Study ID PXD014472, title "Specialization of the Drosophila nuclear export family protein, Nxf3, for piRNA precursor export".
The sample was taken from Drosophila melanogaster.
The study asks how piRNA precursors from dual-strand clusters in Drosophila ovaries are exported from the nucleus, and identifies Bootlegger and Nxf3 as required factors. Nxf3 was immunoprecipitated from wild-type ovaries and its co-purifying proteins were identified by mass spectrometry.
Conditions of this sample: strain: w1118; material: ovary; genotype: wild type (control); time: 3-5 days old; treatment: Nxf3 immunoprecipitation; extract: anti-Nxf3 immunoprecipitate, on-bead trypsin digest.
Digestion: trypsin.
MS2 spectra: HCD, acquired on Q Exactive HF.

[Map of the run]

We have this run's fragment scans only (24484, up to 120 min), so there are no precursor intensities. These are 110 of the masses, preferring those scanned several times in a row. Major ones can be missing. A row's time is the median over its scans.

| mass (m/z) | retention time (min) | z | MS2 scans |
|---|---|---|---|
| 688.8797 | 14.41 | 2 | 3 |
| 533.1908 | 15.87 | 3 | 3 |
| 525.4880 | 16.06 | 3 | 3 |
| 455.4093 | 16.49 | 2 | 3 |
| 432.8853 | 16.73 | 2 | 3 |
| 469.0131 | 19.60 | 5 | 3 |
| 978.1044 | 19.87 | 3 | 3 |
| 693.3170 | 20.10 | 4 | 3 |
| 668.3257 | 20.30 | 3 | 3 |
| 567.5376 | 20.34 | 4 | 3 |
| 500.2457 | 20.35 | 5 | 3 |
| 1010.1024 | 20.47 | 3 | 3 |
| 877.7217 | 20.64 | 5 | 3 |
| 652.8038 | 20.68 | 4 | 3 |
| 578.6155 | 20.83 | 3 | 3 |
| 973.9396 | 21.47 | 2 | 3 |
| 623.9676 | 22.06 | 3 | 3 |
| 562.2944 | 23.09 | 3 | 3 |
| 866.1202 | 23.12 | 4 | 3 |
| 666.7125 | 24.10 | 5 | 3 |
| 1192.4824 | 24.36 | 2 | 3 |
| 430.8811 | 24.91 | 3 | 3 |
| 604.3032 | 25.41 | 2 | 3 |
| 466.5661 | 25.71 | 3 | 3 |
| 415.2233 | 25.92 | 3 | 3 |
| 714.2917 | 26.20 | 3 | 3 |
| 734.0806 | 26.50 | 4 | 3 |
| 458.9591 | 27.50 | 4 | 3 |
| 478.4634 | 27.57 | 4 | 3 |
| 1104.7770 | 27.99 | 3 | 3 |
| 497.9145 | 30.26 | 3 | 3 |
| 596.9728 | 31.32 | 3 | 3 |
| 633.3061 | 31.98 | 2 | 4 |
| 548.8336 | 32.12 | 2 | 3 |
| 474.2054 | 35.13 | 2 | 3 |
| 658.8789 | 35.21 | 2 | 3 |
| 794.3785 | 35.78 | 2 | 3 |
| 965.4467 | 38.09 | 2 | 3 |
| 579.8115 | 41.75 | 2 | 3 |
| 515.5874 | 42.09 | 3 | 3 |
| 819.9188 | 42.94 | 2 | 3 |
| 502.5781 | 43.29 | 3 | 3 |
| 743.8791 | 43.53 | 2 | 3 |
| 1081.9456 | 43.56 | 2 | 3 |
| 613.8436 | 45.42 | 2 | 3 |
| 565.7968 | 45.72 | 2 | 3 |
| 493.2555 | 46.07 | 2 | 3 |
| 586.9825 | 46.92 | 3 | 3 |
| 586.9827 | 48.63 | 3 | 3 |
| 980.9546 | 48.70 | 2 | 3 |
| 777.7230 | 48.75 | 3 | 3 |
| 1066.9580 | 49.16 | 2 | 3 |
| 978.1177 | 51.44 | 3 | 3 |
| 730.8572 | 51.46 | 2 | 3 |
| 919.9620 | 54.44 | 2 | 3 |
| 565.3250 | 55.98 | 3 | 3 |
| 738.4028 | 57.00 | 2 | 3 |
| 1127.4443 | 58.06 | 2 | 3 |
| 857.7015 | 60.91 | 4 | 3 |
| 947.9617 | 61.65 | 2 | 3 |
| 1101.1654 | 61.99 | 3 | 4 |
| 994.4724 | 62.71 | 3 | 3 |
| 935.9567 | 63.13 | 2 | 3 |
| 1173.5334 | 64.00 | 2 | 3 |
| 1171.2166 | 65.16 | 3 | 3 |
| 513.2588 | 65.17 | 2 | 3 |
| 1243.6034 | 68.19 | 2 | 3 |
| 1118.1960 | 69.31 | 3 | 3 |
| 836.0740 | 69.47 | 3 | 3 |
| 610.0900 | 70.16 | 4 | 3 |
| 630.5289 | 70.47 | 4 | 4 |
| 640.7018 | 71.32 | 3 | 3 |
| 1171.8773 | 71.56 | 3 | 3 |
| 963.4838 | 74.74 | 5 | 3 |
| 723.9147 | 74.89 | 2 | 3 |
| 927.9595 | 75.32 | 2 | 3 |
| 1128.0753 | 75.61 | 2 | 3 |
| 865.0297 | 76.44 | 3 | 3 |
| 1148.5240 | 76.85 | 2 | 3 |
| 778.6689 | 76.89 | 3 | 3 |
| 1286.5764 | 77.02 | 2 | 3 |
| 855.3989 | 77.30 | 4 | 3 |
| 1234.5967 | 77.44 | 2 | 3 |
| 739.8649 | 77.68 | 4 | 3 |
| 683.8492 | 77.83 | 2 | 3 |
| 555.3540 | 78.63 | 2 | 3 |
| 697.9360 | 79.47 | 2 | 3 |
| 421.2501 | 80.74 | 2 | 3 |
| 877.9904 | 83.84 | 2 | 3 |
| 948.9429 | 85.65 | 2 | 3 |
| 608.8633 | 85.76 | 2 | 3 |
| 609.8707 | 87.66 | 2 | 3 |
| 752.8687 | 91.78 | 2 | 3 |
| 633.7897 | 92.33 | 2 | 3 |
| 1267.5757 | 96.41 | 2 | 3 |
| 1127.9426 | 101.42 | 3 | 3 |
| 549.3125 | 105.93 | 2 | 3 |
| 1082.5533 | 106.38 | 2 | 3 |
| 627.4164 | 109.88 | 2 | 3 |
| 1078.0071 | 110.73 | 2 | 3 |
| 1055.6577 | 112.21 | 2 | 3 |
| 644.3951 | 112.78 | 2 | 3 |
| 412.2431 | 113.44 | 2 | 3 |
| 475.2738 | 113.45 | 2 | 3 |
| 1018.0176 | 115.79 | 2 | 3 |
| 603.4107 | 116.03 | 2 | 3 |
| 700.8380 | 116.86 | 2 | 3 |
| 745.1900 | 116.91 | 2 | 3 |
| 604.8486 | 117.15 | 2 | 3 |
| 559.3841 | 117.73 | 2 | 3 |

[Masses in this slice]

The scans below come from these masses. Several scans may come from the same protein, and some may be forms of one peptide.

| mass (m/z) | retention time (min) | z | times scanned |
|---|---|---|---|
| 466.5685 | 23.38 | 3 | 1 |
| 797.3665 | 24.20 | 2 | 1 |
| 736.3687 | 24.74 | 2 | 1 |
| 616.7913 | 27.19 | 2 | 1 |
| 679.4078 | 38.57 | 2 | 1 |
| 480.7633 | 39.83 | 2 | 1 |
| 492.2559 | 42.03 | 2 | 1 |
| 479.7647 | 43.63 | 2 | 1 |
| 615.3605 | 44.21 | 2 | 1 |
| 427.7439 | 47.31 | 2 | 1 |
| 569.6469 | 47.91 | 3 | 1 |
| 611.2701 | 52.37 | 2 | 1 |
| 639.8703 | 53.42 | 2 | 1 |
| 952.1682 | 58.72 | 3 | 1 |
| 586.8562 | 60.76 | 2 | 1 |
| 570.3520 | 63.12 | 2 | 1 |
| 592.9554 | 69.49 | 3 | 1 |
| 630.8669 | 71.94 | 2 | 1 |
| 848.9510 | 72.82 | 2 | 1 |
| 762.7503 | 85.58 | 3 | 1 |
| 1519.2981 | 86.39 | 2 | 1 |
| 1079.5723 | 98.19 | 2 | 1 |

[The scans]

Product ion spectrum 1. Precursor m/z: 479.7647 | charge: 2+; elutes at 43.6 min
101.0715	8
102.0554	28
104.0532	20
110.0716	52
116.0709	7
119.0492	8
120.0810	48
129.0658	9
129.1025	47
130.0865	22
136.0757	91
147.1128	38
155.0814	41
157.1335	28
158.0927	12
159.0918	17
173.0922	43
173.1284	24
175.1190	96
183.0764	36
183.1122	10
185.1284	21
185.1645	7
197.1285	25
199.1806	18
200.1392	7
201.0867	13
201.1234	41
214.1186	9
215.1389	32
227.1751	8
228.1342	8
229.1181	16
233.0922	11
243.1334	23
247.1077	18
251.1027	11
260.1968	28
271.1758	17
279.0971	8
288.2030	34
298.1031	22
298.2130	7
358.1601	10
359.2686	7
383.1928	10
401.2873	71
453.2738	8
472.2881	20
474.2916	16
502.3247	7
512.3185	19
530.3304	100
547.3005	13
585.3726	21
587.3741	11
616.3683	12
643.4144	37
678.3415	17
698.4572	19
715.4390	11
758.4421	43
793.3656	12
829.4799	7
Labelled peaks:
  175.1190 y1+
  288.2030 y2+
  401.2873 y3+
  530.3304 y4+
  643.4144 y5+
  758.4421 y6+
  829.4799 y7+
  201.0867 b2+
  158.0927 y1-NH3+
  271.1758 y2-NH3+
  512.3185 y4-H2O+
  183.0764 b2-H2O+
  298.1031 b3-H2O+
  102.0554 a1+
  173.0922 a2+
  358.1601 internal DLE
Potential peptides:
1) EADLELLR	confident, 99%

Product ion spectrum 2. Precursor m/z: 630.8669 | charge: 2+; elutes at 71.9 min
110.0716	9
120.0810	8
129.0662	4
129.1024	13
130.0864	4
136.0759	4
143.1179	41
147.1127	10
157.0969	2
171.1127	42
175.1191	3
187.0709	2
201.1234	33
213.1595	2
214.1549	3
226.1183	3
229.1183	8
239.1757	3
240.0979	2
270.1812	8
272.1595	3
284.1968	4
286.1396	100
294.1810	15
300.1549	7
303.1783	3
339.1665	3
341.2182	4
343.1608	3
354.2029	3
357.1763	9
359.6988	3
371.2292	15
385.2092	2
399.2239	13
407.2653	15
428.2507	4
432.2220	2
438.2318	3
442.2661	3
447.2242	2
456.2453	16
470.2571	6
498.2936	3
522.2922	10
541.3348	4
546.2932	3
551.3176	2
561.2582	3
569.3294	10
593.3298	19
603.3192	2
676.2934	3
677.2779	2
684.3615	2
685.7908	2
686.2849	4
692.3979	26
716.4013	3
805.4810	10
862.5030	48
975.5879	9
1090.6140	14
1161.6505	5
Labelled peaks:
  147.1127 y1+
  294.1810 y2+
  407.2653 y3+
  522.2922 y4+
  593.3298 y5+
  692.3979 y6+
  805.4810 y7+
  862.5030 y8+
  975.5879 y9+
  1090.6140 y10+
  1161.6505 y11+
  171.1127 b2+
  286.1396 b3+
  399.2239 b4+
  456.2453 b5+
  569.3294 b6+
  129.1024 y1-H2O+
  130.0864 y1-NH3+
  438.2318 b5-H2O+
  551.3176 b6-H2O+
  143.1179 a2+
  371.2292 a4+
  428.2507 a5+
  541.3348 a6+
  187.0709 internal AD
  201.1234 internal DI-CO
  213.1595 internal IV
  229.1183 internal DI
  270.1812 internal GIV
  284.1968 internal IGI
  300.1549 internal ADI
  341.2182 internal GIVA
  357.1763 internal ADIG
  447.2242 internal ADLF
  120.0810 F immonium
Potential peptides:
1) VADIGIVADLFK	confident, 99%

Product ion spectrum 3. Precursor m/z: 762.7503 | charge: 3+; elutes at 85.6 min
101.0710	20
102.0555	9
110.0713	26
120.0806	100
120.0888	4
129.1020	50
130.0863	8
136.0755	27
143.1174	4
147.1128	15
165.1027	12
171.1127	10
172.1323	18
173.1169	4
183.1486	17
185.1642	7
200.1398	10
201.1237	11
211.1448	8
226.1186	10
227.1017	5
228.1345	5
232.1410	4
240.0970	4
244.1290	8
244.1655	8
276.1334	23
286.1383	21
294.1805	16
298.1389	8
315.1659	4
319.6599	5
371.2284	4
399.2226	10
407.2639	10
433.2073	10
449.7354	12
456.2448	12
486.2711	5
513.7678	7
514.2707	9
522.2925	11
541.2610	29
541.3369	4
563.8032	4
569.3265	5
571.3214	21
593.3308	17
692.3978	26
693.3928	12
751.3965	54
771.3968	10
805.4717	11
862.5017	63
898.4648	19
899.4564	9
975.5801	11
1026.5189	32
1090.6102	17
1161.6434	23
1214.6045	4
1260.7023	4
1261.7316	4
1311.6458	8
Against scan 2, the neutral mass is about 1025.51 Da heavier. Recurring here: scan 2's y4+, y5+, y6+, y7+, y8+, y9+, y10+ and y11+. Moved by the same mass: that scan's b3+ to 1311.6458 (b12+ here).
Labelled peaks:
  147.1128 y1+
  294.1805 y2+
  407.2639 y3+
  522.2925 y4+
  593.3308 y5+
  692.3978 y6+
  805.4717 y7+
  862.5017 y8+
  975.5801 y9+
  1090.6102 y10+
  1161.6434 y11+
  1260.7023 y12+
  244.1290 b2+
  541.2610 b5+
  319.6599 b6++
  751.3965 b7+
  898.4648 b8+
  449.7354 b8++
  1026.5189 b9+
  513.7678 b9++
  1311.6458 b12+
  129.1020 y1-H2O+
  130.0863 y1-NH3+
  226.1186 b2-H2O+
  227.1017 b2-NH3+
  143.1174 internal VA-CO
  171.1127 internal VA
  183.1486 internal PI-CO
  200.1398 internal QV-CO
  211.1448 internal PI
  228.1345 internal QV
  276.1334 internal FQ
  286.1383 internal VAD
  298.1389 internal PEA
  399.2226 internal VADI
  486.2711 internal PIFQ
  101.0710 Q immonium
  102.0555 E immonium
  120.0806 F immonium
  514.2707 b9++ M+1
Potential peptides:
1) KDPEAPIFQVADIGIVADLFK	confident, 99%

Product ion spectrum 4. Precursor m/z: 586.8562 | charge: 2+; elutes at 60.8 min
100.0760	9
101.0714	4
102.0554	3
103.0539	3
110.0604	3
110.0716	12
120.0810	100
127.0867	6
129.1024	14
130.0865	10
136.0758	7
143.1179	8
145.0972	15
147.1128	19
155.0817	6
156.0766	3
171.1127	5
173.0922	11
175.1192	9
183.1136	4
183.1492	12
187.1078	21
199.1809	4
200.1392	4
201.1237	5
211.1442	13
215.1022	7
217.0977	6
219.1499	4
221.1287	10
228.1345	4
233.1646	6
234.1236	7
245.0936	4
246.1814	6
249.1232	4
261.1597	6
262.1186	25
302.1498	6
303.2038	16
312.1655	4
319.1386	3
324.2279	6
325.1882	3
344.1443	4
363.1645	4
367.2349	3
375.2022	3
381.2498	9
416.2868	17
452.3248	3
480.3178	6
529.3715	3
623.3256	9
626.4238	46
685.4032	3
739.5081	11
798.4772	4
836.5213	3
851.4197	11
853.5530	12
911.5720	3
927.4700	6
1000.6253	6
Labelled peaks:
  147.1128 y1+
  246.1814 y2+
  303.2038 y3+
  416.2868 y4+
  529.3715 y5+
  626.4238 y6+
  739.5081 y7+
  853.5530 y8+
  1000.6253 y9+
  173.0922 b2+
  129.1024 y1-H2O+
  130.0865 y1-NH3+
  836.5213 y8-NH3+
  155.0817 b2-H2O+
  302.1498 b3-H2O+
  145.0972 a2+
  143.1179 internal IG-CO
  171.1127 internal IG
  183.1492 internal LP-CO
  200.1392 internal NL-CO
  211.1442 internal LP
  221.1287 internal TF-CO
  228.1345 internal NL
  234.1236 internal FN-CO
  249.1232 internal TF
  262.1186 internal FN
  324.2279 internal LPI
  325.1882 internal NLP
  363.1645 internal TFN
  375.2022 internal FNL
  381.2498 internal PIIG
  480.3178 internal PIIGV
  120.0810 F immonium
Potential peptides:
1) ATFNLPIIGVK	confident, 99%

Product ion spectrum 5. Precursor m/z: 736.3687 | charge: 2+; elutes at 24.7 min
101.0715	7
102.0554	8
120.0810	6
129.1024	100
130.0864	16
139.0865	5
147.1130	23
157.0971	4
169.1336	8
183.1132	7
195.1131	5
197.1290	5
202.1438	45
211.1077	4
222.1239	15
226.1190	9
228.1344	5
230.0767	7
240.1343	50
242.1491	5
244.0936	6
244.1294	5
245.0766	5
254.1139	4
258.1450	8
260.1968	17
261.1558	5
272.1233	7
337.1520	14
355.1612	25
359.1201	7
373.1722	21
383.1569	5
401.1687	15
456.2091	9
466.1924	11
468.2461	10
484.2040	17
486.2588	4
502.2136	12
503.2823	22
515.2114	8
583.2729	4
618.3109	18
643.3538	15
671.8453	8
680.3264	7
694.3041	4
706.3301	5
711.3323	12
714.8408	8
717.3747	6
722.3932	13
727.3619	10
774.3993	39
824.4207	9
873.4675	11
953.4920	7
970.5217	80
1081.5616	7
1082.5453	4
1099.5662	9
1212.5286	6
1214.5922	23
Labelled peaks:
  147.1130 y1+
  260.1968 y2+
  503.2823 y4+
  618.3109 y5+
  717.3747 y6+
  774.3993 y7+
  873.4675 y8+
  970.5217 y9+
  1099.5662 y10+
  1214.5922 y11+
  671.8453 y12++
  258.1450 b2+
  373.1722 b3+
  502.2136 b4+
  1212.5286 b11+
  129.1024 y1-H2O+
  130.0864 y1-NH3+
  486.2588 y4-NH3+
  953.4920 y9-NH3+
  1081.5616 y10-H2O+
  1082.5453 y10-NH3+
  240.1343 b2-H2O+
  355.1612 b3-H2O+
  484.2040 b4-H2O+
  680.3264 b6-H2O+
  102.0554 a1+
  727.3619 precursor-H2O++
  157.0971 internal VG
  169.1336 internal PV-CO
  197.1290 internal PV
  230.0767 internal DN
  244.0936 internal NE
  244.1294 internal KD
  245.0766 internal DE
  272.1233 internal GVD
  359.1201 internal DNE
  468.2461 internal PVGVD
Potential peptides:
1) EKDEPVGVDNEIK	confident, 99%

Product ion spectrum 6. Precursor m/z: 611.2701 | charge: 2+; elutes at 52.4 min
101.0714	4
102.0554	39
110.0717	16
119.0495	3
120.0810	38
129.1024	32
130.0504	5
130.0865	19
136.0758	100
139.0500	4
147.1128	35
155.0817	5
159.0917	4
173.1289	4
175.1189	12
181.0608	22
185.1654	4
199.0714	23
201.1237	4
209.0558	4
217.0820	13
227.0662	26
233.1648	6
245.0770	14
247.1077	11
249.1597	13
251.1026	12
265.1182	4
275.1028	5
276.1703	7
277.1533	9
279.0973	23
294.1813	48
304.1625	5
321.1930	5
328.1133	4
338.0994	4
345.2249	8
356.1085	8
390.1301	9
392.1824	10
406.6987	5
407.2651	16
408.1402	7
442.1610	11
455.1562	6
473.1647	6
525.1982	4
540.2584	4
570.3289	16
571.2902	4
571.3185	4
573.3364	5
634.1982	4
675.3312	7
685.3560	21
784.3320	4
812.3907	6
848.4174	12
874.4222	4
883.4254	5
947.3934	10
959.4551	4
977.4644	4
Labelled peaks:
  147.1128 y1+
  294.1813 y2+
  407.2651 y3+
  570.3289 y4+
  685.3560 y5+
  848.4174 y6+
  977.4644 y7+
  245.0770 b2+
  129.1024 y1-H2O+
  130.0865 y1-NH3+
  276.1703 y2-H2O+
  277.1533 y2-NH3+
  959.4551 y7-H2O+
  227.0662 b2-H2O+
  356.1085 b3-H2O+
  634.1982 b5-H2O+
  102.0554 a1+
  217.0820 a2+
  251.1026 internal YD-CO
  279.0973 internal YD
  390.1301 internal DEY-H2O
  392.1824 internal DYL
  408.1402 internal DEY
  442.1610 internal YDY
  120.0810 F immonium
  136.0758 Y immonium
Potential peptides:
1) EDEYDYLFK	confident, 99%

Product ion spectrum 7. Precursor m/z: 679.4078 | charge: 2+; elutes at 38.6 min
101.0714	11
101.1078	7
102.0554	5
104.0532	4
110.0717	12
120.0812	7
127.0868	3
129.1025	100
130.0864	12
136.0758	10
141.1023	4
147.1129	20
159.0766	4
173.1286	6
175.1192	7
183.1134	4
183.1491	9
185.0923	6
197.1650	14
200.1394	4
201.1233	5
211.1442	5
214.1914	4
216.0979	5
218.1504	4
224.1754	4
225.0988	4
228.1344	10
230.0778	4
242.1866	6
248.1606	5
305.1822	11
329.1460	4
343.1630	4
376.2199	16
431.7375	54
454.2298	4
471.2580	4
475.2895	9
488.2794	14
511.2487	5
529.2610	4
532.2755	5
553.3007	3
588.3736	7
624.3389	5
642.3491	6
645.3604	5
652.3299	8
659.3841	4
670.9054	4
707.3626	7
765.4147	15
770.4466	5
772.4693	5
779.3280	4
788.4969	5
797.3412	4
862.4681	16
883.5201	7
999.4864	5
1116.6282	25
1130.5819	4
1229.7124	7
Labelled peaks:
  147.1129 y1+
  248.1606 y2+
  305.1822 y3+
  376.2199 y4+
  475.2895 y5+
  588.3736 y6+
  788.4969 y8+
  1116.6282 y12+
  1229.7124 y13+
  242.1866 b2+
  471.2580 b5+
  770.4466 b8+
  883.5201 b9+
  129.1025 y1-H2O+
  130.0864 y1-NH3+
  224.1754 b2-H2O+
  454.2298 b5-NH3+
  553.3007 b6-NH3+
  101.1078 a1+
  214.1914 a2+
  228.1344 internal IGG
  230.0778 internal GGD
  329.1460 internal GGDV
  343.1630 internal IGGD
Potential peptides:
1) KIGGDVTVLVAGTK	confident, 99%

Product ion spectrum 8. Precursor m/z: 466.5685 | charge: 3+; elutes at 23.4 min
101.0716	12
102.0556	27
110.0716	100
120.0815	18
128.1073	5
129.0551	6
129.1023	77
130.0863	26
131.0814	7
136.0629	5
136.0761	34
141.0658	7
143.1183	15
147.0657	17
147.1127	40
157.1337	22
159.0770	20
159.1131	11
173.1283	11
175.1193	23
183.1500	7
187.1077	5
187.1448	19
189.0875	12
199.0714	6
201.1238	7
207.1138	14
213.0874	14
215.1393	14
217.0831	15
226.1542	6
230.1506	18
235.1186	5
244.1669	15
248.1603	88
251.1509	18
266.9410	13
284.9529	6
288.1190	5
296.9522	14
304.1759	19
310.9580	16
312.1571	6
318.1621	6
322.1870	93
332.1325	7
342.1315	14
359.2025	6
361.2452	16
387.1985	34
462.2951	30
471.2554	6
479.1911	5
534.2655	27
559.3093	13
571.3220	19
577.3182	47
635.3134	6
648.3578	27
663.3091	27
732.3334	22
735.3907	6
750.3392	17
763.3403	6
Labelled peaks:
  147.1127 y1+
  248.1603 y2+
  361.2452 y3+
  462.2951 y4+
  577.3182 y5+
  648.3578 y6+
  735.3907 y7+
  322.1870 b3+
  534.2655 b5+
  663.3091 b6+
  750.3392 b7+
  129.1023 y1-H2O+
  130.0863 y1-NH3+
  230.1506 y2-H2O+
  559.3093 y5-H2O+
  304.1759 b3-H2O+
  732.3334 b7-H2O+
  157.1337 a2+
  635.3134 a6+
  131.0814 internal SA-CO
  141.0658 internal SA-H2O
  159.0770 internal SA
  187.1448 internal TI-CO
  189.0875 internal ES-CO
  199.0714 internal ES-H2O
  213.0874 internal PD
  215.1393 internal TI
  217.0831 internal ES
  235.1186 internal HP
  251.1509 internal LH
  288.1190 internal ESA
  342.1315 internal PDE
  479.1911 internal HPDE
  102.0556 E immonium
  110.0716 H immonium
Potential peptides:
1) ALHPDESADTITK	confident, 99%

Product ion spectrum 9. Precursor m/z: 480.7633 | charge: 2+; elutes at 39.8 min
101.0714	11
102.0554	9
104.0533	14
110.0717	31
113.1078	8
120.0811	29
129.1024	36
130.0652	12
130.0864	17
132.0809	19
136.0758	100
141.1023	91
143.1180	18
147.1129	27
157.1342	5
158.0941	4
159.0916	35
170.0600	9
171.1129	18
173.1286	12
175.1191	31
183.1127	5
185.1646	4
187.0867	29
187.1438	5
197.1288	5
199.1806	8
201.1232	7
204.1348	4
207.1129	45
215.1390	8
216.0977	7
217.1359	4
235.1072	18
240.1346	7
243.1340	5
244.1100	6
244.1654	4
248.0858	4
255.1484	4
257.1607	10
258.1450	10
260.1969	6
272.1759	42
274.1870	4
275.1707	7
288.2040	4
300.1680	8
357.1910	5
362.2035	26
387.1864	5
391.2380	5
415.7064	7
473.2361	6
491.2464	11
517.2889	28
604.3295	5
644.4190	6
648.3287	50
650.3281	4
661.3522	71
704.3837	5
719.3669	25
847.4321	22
Labelled peaks:
  147.1129 y1+
  275.1707 y2+
  362.2035 y3+
  491.2464 y4+
  604.3295 y5+
  661.3522 y6+
  847.4321 y7+
  300.1680 b2+
  357.1910 b3+
  129.1024 y1-H2O+
  130.0864 y1-NH3+
  257.1607 y2-H2O+
  258.1450 y2-NH3+
  473.2361 y4-H2O+
  415.7064 y7-NH3++
  272.1759 a2+
  387.1864 internal GLES
  101.0714 Q immonium
  102.0554 E immonium
  159.0916 W immonium
Potential peptides:
1) LWGLESQK	confident, 99%

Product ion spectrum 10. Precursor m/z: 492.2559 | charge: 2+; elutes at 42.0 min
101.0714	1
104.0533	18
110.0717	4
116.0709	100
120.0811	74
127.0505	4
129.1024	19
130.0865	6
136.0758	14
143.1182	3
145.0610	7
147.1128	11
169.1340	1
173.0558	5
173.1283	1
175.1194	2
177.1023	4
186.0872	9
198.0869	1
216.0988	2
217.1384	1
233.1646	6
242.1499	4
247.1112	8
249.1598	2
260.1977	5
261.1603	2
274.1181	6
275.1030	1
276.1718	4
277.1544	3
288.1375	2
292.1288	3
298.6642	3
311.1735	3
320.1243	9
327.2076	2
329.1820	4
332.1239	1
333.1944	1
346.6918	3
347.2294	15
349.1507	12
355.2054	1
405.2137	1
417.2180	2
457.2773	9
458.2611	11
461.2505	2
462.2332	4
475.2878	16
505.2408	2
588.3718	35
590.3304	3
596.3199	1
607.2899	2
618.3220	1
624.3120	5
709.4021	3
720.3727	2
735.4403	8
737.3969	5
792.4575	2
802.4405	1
Labelled peaks:
  116.0709 y1+
  247.1112 y2+
  276.1718 b2+
  333.1944 b3+
  461.2505 b4+
  624.3120 b5+
  737.3969 b6+
  607.2899 b5-NH3+
  720.3727 b6-NH3+
  596.3199 a5+
  709.4021 a6+
  186.0872 internal GQ
  249.1598 internal YL-CO
  277.1544 internal YL
  292.1288 internal QY
  349.1507 internal GQY
  405.2137 internal QYL
  462.2332 internal GQYL
  101.0714 Q immonium
  104.0533 M immonium
  120.0811 F immonium
  136.0758 Y immonium
Potential peptides:
1) FKGQYLMP	confident, 98%

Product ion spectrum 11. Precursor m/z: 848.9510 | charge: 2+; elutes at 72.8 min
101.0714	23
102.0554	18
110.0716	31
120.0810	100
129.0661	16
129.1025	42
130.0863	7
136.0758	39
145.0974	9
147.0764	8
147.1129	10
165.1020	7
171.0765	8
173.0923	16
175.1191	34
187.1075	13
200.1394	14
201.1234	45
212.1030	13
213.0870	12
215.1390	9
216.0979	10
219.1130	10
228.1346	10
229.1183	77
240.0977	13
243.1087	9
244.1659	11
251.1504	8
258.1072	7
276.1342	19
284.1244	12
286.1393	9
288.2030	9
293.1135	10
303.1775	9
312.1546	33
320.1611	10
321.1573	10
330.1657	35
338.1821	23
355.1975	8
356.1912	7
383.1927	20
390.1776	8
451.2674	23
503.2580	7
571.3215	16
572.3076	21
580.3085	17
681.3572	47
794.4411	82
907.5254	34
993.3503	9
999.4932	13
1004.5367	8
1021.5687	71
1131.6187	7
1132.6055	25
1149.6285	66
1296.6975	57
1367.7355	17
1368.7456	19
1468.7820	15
Labelled peaks:
  175.1191 y1+
  338.1821 y2+
  451.2674 y3+
  580.3085 y4+
  681.3572 y5+
  794.4411 y6+
  907.5254 y7+
  1021.5687 y8+
  1149.6285 y9+
  1296.6975 y10+
  1367.7355 y11+
  1468.7820 y12+
  229.1183 b2+
  330.1657 b3+
  321.1573 y2-NH3+
  1004.5367 y8-NH3+
  1131.6187 y9-H2O+
  1132.6055 y9-NH3+
  312.1546 b3-H2O+
  383.1927 b4-H2O+
  201.1234 a2+
  145.0974 internal TA-CO
  173.0923 internal TA
  200.1394 internal NI-CO
  215.1390 internal LT
  219.1130 internal AF
  228.1346 internal NI
  243.1087 internal QN
  276.1342 internal FQ
  320.1611 internal TAF
  356.1912 internal QNI
  390.1776 internal FQN
  503.2580 internal FQNI
  101.0714 Q immonium
  102.0554 E immonium
  120.0810 F immonium
  136.0758 Y immonium
  1368.7456 y11+ M+1
Potential peptides:
1) VETAFQNILTEIYR	confident, 99%

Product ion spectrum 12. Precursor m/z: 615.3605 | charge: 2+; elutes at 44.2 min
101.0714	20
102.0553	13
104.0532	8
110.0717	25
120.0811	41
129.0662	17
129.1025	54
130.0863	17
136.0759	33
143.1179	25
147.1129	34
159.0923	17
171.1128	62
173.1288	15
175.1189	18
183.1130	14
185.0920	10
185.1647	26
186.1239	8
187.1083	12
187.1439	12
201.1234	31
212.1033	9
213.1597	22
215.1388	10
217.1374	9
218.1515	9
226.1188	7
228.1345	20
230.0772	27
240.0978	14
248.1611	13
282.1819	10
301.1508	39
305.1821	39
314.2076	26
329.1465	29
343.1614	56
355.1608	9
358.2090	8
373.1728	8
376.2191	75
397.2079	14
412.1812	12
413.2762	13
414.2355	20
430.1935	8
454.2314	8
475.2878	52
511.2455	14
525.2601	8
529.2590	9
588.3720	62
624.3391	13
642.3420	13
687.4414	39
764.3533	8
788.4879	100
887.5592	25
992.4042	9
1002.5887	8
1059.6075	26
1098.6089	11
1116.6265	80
Against scan 7, the neutral mass is about 128.09 Da lighter. The peaks in common include that scan's y1+, y2+, y3+, y4+, y5+, y6+, y8+ and y12+. Moved by the same mass: scan 7's b5+ to 343.1614 (b4+ here), b8+ to 642.3420 (b7+ here).
Labelled peaks:
  147.1129 y1+
  248.1611 y2+
  305.1821 y3+
  376.2191 y4+
  475.2878 y5+
  588.3720 y6+
  687.4414 y7+
  788.4879 y8+
  887.5592 y9+
  1002.5887 y10+
  1059.6075 y11+
  1116.6265 y12+
  171.1128 b2+
  228.1345 b3+
  343.1614 b4+
  642.3420 b7+
  129.1025 y1-H2O+
  130.0863 y1-NH3+
  358.2090 y4-H2O+
  1098.6089 y12-H2O+
  624.3391 b7-H2O+
  143.1179 a2+
  101.0714 internal AG-CO
  129.0662 internal AG
  173.1288 internal VT-CO
  183.1130 internal VT-H2O
  185.1647 internal VL-CO
  201.1234 internal VT
  213.1597 internal VL
  230.0772 internal GGD
  314.2076 internal TVL
  329.1465 internal GGDV
  373.1728 internal GDVT
  413.2762 internal VTVL
Potential peptides:
1) IGGDVTVLVAGTK	confident, 99%

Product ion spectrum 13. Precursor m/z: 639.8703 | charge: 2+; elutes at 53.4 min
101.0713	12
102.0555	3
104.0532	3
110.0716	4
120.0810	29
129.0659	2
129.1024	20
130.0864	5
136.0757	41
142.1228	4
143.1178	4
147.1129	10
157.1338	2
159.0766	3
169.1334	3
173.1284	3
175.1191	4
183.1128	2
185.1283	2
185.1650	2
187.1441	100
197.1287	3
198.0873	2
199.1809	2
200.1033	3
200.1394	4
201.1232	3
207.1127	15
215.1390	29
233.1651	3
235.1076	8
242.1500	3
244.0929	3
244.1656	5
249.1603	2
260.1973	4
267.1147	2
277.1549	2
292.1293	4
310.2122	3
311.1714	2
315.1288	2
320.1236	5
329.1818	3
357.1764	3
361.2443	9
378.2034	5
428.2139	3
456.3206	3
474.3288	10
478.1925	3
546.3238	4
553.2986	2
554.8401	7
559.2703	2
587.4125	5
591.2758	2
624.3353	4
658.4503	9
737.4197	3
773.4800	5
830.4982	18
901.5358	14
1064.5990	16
Labelled peaks:
  147.1129 y1+
  260.1973 y2+
  361.2443 y3+
  474.3288 y4+
  587.4125 y5+
  658.4503 y6+
  773.4800 y7+
  830.4982 y8+
  901.5358 y9+
  1064.5990 y10+
  215.1390 b2+
  378.2034 b3+
  129.1024 y1-H2O+
  130.0864 y1-NH3+
  456.3206 y4-H2O+
  197.1287 b2-H2O+
  187.1441 a2+
  101.0713 internal AG-CO
  129.0659 internal AG
  157.1338 internal AI-CO
  185.1283 internal AI
  207.1127 internal YA-CO
  235.1076 internal YA
  244.0929 internal AGN[Deamidated]
  249.1603 internal IY-CO
  277.1549 internal IY
  292.1293 internal YAG
  315.1288 internal AGN[Deamidated]A
  357.1764 internal GN[Deamidated]AI
  136.0757 Y immonium
Potential peptides:
1) TIYAGN[Deamidated]AILTLK	confident, 99%

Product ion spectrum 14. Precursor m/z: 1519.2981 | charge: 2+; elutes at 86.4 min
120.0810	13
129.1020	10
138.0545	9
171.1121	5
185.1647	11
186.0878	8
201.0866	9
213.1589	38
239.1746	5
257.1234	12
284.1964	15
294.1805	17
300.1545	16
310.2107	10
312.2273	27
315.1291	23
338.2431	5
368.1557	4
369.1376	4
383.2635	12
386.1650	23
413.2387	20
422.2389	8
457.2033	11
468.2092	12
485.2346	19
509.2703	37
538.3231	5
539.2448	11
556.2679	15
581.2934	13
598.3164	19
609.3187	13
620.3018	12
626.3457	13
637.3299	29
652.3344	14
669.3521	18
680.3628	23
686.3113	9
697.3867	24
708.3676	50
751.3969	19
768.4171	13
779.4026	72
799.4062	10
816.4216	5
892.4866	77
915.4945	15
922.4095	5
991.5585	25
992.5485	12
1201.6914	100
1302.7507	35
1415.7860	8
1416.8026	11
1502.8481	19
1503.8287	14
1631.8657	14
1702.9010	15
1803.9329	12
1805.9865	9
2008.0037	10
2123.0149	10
Labelled peaks:
  294.1805 y2+
  422.2389 y3+
  509.2703 y4+
  637.3299 y5+
  708.3676 y6+
  779.4026 y7+
  892.4866 y8+
  991.5585 y9+
  1201.6914 y11+
  1302.7507 y12+
  1502.8481 y14+
  213.1589 b2+
  312.2273 b3+
  383.2635 b4+
  626.3457 b6+
  697.3867 b7+
  768.4171 b8+
  915.4945 b9+
  129.1020 y1-H2O+
  620.3018 y5-NH3+
  609.3187 b6-NH3+
  680.3628 b7-NH3+
  751.3969 b8-NH3+
  185.1647 a2+
  171.1121 internal VA
  186.0878 internal NA
  201.0866 internal AE
  257.1234 internal NAA
  284.1964 internal LVA
  300.1545 internal VAE
  310.2107 internal PLV
  315.1291 internal AEN
  386.1650 internal AENA
  413.2387 internal LVAE
  120.0810 F immonium
Potential peptides:
1) VLVAENAAFN[Deamidated]GFTAESLTPLVLAAQSQFK	probable, 85%

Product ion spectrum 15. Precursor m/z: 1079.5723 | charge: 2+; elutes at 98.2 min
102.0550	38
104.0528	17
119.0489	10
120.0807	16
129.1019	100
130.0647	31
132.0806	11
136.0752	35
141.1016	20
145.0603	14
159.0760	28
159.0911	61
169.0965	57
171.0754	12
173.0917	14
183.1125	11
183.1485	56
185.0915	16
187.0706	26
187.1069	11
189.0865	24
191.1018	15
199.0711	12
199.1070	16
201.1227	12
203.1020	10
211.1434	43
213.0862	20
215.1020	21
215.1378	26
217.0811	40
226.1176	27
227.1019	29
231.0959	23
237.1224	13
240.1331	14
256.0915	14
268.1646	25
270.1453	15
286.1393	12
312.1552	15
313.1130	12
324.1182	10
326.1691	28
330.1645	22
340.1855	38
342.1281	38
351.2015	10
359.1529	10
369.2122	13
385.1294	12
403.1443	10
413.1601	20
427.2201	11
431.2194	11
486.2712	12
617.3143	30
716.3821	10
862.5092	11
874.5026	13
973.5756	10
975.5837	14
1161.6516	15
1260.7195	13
Relative to scan 3, the neutral mass is about 128.10 Da lighter. The peaks in common include that scan's y8+, y9+, y11+ and y12+. Moved by the same mass: scan 3's b5+ to 413.1601 (b4+ here).
Labelled peaks:
  862.5092 y8+
  975.5837 y9+
  1161.6516 y11+
  1260.7195 y12+
  213.0862 b2+
  342.1281 b3+
  413.1601 b4+
  129.1019 y1-H2O+
  324.1182 b3-H2O+
  185.0915 a2+
  102.0550 E immonium
  120.0807 F immonium
Potential peptides:
1) DPEAPIFQVADIGIVADLFK	probable, 90%

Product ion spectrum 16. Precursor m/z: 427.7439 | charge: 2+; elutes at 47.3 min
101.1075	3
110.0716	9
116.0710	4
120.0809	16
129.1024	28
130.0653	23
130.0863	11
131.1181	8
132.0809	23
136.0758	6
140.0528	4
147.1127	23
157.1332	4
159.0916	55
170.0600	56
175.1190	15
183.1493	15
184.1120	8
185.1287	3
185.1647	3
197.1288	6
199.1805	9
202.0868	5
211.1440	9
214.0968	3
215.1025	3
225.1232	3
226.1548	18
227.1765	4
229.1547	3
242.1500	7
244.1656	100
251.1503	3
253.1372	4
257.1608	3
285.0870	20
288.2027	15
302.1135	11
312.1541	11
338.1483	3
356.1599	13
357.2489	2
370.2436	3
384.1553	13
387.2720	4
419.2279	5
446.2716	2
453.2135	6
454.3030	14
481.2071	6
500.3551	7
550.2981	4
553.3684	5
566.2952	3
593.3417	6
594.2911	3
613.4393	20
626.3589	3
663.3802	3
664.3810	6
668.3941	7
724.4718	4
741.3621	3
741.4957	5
Labelled peaks:
  147.1127 y1+
  244.1656 y2+
  357.2489 y3+
  454.3030 y4+
  553.3684 y5+
  668.3941 y6+
  302.1135 b2+
  129.1024 y1-H2O+
  130.0863 y1-NH3+
  226.1548 y2-H2O+
  419.2279 precursor-NH3++
  312.1541 internal DVP
  101.1075 K immonium
  159.0916 W immonium
Potential peptides:
1) WDVPIPK	confident, 99%

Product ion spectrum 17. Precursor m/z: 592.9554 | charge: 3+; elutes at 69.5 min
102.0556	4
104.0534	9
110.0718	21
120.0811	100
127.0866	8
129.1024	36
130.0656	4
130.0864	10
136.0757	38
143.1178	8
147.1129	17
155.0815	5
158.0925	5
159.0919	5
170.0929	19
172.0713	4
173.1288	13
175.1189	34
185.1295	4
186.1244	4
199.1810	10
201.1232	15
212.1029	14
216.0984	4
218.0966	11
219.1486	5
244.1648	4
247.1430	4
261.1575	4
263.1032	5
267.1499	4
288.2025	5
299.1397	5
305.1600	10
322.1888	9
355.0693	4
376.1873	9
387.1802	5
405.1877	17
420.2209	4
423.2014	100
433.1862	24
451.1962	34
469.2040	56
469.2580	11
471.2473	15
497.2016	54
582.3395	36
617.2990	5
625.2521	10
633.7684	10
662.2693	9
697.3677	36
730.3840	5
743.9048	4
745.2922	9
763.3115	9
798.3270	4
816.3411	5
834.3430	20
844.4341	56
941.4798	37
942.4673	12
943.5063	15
Labelled peaks:
  175.1189 y1+
  322.1888 y2+
  469.2580 y3+
  582.3395 y4+
  697.3677 y5+
  844.4341 y6+
  943.5063 y7+
  662.2693 b6+
  763.3115 b7+
  834.3430 b8+
  158.0925 y1-NH3+
  305.1600 y2-NH3+
  745.2922 b7-H2O+
  816.3411 b8-H2O+
  376.1873 internal FDL
  120.0811 F immonium
Potential peptides:
1) SDKTDDTAVFDLFFR	confident, 99%

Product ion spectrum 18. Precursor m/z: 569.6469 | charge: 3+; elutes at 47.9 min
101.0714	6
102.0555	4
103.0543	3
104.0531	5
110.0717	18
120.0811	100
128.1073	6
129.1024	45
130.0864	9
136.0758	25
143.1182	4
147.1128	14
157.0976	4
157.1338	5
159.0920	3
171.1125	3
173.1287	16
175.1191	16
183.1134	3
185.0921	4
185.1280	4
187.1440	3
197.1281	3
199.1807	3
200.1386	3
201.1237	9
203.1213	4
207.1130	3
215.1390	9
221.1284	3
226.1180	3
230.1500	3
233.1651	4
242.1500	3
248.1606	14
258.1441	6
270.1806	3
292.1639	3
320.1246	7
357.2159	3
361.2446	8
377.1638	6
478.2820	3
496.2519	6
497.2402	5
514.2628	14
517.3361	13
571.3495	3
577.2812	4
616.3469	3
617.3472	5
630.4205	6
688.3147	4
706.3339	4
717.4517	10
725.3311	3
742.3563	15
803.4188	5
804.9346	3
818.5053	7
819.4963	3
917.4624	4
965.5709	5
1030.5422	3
Labelled peaks:
  147.1128 y1+
  248.1606 y2+
  361.2446 y3+
  517.3361 y5+
  630.4205 y6+
  717.4517 y7+
  818.5053 y8+
  965.5709 y9+
  514.2628 b5+
  742.3563 b7+
  129.1024 y1-H2O+
  130.0864 y1-NH3+
  230.1500 y2-H2O+
  226.1180 b2-NH3+
  496.2519 b5-H2O+
  497.2402 b5-NH3+
  725.3311 b7-NH3+
  143.1182 internal LG-CO
  157.0976 internal GV
  171.1125 internal LG
  173.1287 internal SL-CO
  183.1134 internal SL-H2O
  185.0921 internal PS
  187.1440 internal IT-CO
  197.1281 internal IT-H2O
  201.1237 internal SL
  215.1390 internal IT
  258.1441 internal SLG
  270.1806 internal LGV
  357.2159 internal SLGV
  104.0531 M immonium
  120.0811 F immonium
Potential peptides:
1) KNPSSPMFTSLGVITK	confident, 99%

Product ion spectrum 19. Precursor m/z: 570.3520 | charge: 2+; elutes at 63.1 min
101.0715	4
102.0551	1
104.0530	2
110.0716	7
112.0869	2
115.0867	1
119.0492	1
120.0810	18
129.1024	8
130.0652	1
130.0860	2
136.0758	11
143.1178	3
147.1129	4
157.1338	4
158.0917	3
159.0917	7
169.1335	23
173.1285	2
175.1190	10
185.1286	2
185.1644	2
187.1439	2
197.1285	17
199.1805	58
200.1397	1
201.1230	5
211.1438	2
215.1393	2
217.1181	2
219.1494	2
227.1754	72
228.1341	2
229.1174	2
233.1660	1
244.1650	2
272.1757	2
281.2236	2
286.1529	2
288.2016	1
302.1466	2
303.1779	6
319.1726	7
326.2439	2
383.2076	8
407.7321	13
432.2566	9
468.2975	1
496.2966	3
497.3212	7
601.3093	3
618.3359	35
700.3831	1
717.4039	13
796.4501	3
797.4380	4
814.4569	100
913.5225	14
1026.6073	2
Labelled peaks:
  175.1190 y1+
  319.1726 y3+
  432.2566 y4+
  618.3359 y5+
  717.4039 y6+
  814.4569 y7+
  407.7321 y7++
  913.5225 y8+
  1026.6073 y9+
  227.1754 b2+
  326.2439 b3+
  158.0917 y1-NH3+
  302.1466 y3-NH3+
  601.3093 y5-NH3+
  700.3831 y6-NH3+
  796.4501 y7-H2O+
  797.4380 y7-NH3+
  199.1805 a2+
  169.1335 internal VP-CO
  197.1285 internal VP
  286.1529 internal VW
  383.2076 internal PVW
  112.0869 R-NH3 immonium
  159.0917 W immonium
Potential peptides:
1) LLVPVWLGSR	confident, 99%

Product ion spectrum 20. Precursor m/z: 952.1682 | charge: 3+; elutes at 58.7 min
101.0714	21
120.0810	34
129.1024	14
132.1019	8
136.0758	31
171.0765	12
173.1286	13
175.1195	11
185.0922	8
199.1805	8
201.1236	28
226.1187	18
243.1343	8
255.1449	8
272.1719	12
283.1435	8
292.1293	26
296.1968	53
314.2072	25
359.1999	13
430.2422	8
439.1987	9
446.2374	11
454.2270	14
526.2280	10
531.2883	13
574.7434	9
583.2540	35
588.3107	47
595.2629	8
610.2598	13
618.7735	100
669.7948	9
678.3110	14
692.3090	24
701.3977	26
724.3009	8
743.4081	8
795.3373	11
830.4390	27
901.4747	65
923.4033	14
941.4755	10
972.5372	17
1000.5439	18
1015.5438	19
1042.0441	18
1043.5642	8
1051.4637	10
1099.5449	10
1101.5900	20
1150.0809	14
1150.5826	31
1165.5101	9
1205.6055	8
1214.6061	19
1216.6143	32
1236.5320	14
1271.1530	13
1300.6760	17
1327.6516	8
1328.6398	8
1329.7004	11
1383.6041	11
Labelled peaks:
  175.1195 y1+
  272.1719 y2+
  359.1999 y3+
  430.2422 y4+
  531.2883 y5+
  588.3107 y6+
  701.3977 y7+
  830.4390 y8+
  901.4747 y9+
  1000.5439 y10+
  1101.5900 y11+
  1216.6143 y12+
  1329.7004 y13+
  1042.0441 y20++
  1150.0809 y22++
  1214.6061 y23++
  1271.1530 y24++
  201.1236 b2+
  314.2072 b3+
  1015.5438 b9+
  1300.6760 b12+
  255.1449 y2-NH3+
  1205.6055 y23-H2O++
  296.1968 b3-H2O+
  173.1286 a2+
  185.0922 internal PS
  226.1187 internal PQ
  243.1343 internal LE
  454.2270 internal PQLD
  101.0714 Q immonium
  1150.5826 y22++ M+1
Potential peptides:
1) LSLLETDSRPSTPQLDTVAELGTASPR	confident, 99%

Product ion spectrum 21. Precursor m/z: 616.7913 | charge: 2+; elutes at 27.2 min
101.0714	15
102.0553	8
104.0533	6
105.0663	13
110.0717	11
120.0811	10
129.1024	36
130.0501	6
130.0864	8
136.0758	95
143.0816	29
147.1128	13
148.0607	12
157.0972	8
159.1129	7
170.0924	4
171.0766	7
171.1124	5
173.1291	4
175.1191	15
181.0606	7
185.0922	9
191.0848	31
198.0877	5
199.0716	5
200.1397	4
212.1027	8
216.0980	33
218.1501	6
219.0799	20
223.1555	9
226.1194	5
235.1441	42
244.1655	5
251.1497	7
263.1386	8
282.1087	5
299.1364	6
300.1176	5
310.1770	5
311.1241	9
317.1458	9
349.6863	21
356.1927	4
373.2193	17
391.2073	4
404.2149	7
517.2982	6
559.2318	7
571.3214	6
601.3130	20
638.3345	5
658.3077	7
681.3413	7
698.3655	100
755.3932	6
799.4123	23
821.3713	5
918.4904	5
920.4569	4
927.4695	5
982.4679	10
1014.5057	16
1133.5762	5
Labelled peaks:
  175.1191 y1+
  373.2193 y3+
  601.3130 y5+
  698.3655 y6+
  349.6863 y6++
  799.4123 y7+
  927.4695 y8+
  1014.5057 y9+
  219.0799 b2+
  356.1927 y3-NH3+
  681.3413 y6-NH3+
  391.2073 y7-H2O++
  191.0848 a2+
  299.1364 internal SQT-H2O
  317.1458 internal SQT
  101.0714 Q immonium
  104.0533 M immonium
Potential peptides:
1) SMSQTPPMPTR	confident, 99%

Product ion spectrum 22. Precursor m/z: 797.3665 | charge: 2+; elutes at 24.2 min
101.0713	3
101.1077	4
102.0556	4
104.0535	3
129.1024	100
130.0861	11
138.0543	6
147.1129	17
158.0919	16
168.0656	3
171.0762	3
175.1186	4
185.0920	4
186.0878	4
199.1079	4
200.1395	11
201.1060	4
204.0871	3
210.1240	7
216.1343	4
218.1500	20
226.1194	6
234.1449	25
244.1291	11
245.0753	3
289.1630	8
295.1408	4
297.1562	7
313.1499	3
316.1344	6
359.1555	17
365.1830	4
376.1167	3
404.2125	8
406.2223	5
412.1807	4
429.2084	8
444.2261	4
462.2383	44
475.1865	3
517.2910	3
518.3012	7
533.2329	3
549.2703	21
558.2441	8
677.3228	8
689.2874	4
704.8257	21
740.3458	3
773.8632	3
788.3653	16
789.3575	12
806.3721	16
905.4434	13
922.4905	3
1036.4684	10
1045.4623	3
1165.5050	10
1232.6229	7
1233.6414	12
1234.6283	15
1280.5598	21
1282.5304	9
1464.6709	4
Labelled peaks:
  147.1129 y1+
  234.1449 y2+
  365.1830 y3+
  462.2383 y4+
  549.2703 y5+
  677.3228 y6+
  806.3721 y7+
  905.4434 y8+
  1036.4684 y9+
  1165.5050 y10+
  1280.5598 y11+
  704.8257 y12++
  740.3458 y13++
  186.0878 b2+
  429.2084 b4+
  558.2441 b5+
  689.2874 b6+
  788.3653 b7+
  1045.4623 b9+
  129.1024 y1-H2O+
  130.0861 y1-NH3+
  216.1343 y2-H2O+
  444.2261 y4-H2O+
  789.3575 y7-NH3+
  297.1562 b3-NH3+
  412.1807 b4-NH3+
  158.0919 a2+
  185.0920 internal SP
  200.1395 internal AK
  244.1291 internal KD
  245.0753 internal DE
  295.1408 internal QSP-H2O
  313.1499 internal QSP
  316.1344 internal SPM
  376.1167 internal DEM
  475.1865 internal DEMV
  101.0713 Q immonium
  101.1077 K immonium
  102.0556 E immonium
  104.0535 M immonium
Potential peptides:
1) NAKDEMVEQSPMSK	confident, 99%

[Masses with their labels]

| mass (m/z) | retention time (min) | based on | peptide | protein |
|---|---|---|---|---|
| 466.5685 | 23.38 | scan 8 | ALHPDESADTITK | sle |
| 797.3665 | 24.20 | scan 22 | NAKDEMVEQSPMSK | sle |
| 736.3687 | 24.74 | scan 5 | EKDEPVGVDNEIK | sle |
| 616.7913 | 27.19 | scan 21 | SMSQTPPMPTR | sle |
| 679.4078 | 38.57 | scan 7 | KIGGDVTVLVAGTK | wal |
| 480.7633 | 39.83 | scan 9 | LWGLESQK | SUMO-activating enzyme subunit 1 (A0ANV7) |
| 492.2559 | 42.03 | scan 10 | FKGQYLMP | RpL32 |
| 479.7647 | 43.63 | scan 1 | EADLELLR | SUMO-activating enzyme subunit 1 (A0ANV7) |
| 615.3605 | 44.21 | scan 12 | IGGDVTVLVAGTK | wal |
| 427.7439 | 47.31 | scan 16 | WDVPIPK | Ip259 |
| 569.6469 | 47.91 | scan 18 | KNPSSPMFTSLGVITK | Ip259 |
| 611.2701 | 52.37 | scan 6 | EDEYDYLFK | Rab11 |
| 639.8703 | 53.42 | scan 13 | TIYAGN[Deamidated]AILTLK | wal |
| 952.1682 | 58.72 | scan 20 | LSLLETDSRPSTPQLDTVAELGTASPR | sle |
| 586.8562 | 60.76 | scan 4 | ATFNLPIIGVK | Ip259 |
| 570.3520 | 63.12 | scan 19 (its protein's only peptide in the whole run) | LLVPVWLGSR | Ltn1 (rests on one peptide) |
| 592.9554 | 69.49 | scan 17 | SDKTDDTAVFDLFFR | Naprt |
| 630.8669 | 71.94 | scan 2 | VADIGIVADLFK | wal |
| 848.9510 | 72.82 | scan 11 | VETAFQNILTEIYR | Rab11 |
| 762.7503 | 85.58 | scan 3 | KDPEAPIFQVADIGIVADLFK | wal |
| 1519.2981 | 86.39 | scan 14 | VLVAENAAFN[Deamidated]GFTAESLTPLVLAAQSQFK | wal |
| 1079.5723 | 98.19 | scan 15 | DPEAPIFQVADIGIVADLFK | wal |

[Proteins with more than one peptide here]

- Scans 1 and 9: 2 peptides of SUMO-activating enzyme subunit 1 (CG12276, A0ANV7). These scans cover residues 28-35 and 259-266 of its 337 residues.
- Scans 2, 3, 7, 12, 13, 14 and 15: 7 peptides of LD07532p (wal, Q7KLW5). These scans cover residues 55-68, 85-113, 156-167 and 311-331 of its 340 residues.
- Scans 4, 16 and 18: 3 peptides of Ribosome biogenesis protein NSA2 homolog (Ip259, O76994). These scans cover residues 116-122 and 189-215 of its 259 residues.
- Scans 5, 8, 20, 21 and 22: 5 peptides of Protein slender lobes (sle, Q8INM3). These scans cover residues 11-37, 153-163, 275-287, 335-347 and 586-599 of its 1420 residues.
- Scans 6 and 11: 2 peptides of RH21315p (Rab11, Q8IGH2). These scans cover residues 5-13 and 161-174 of its 214 residues.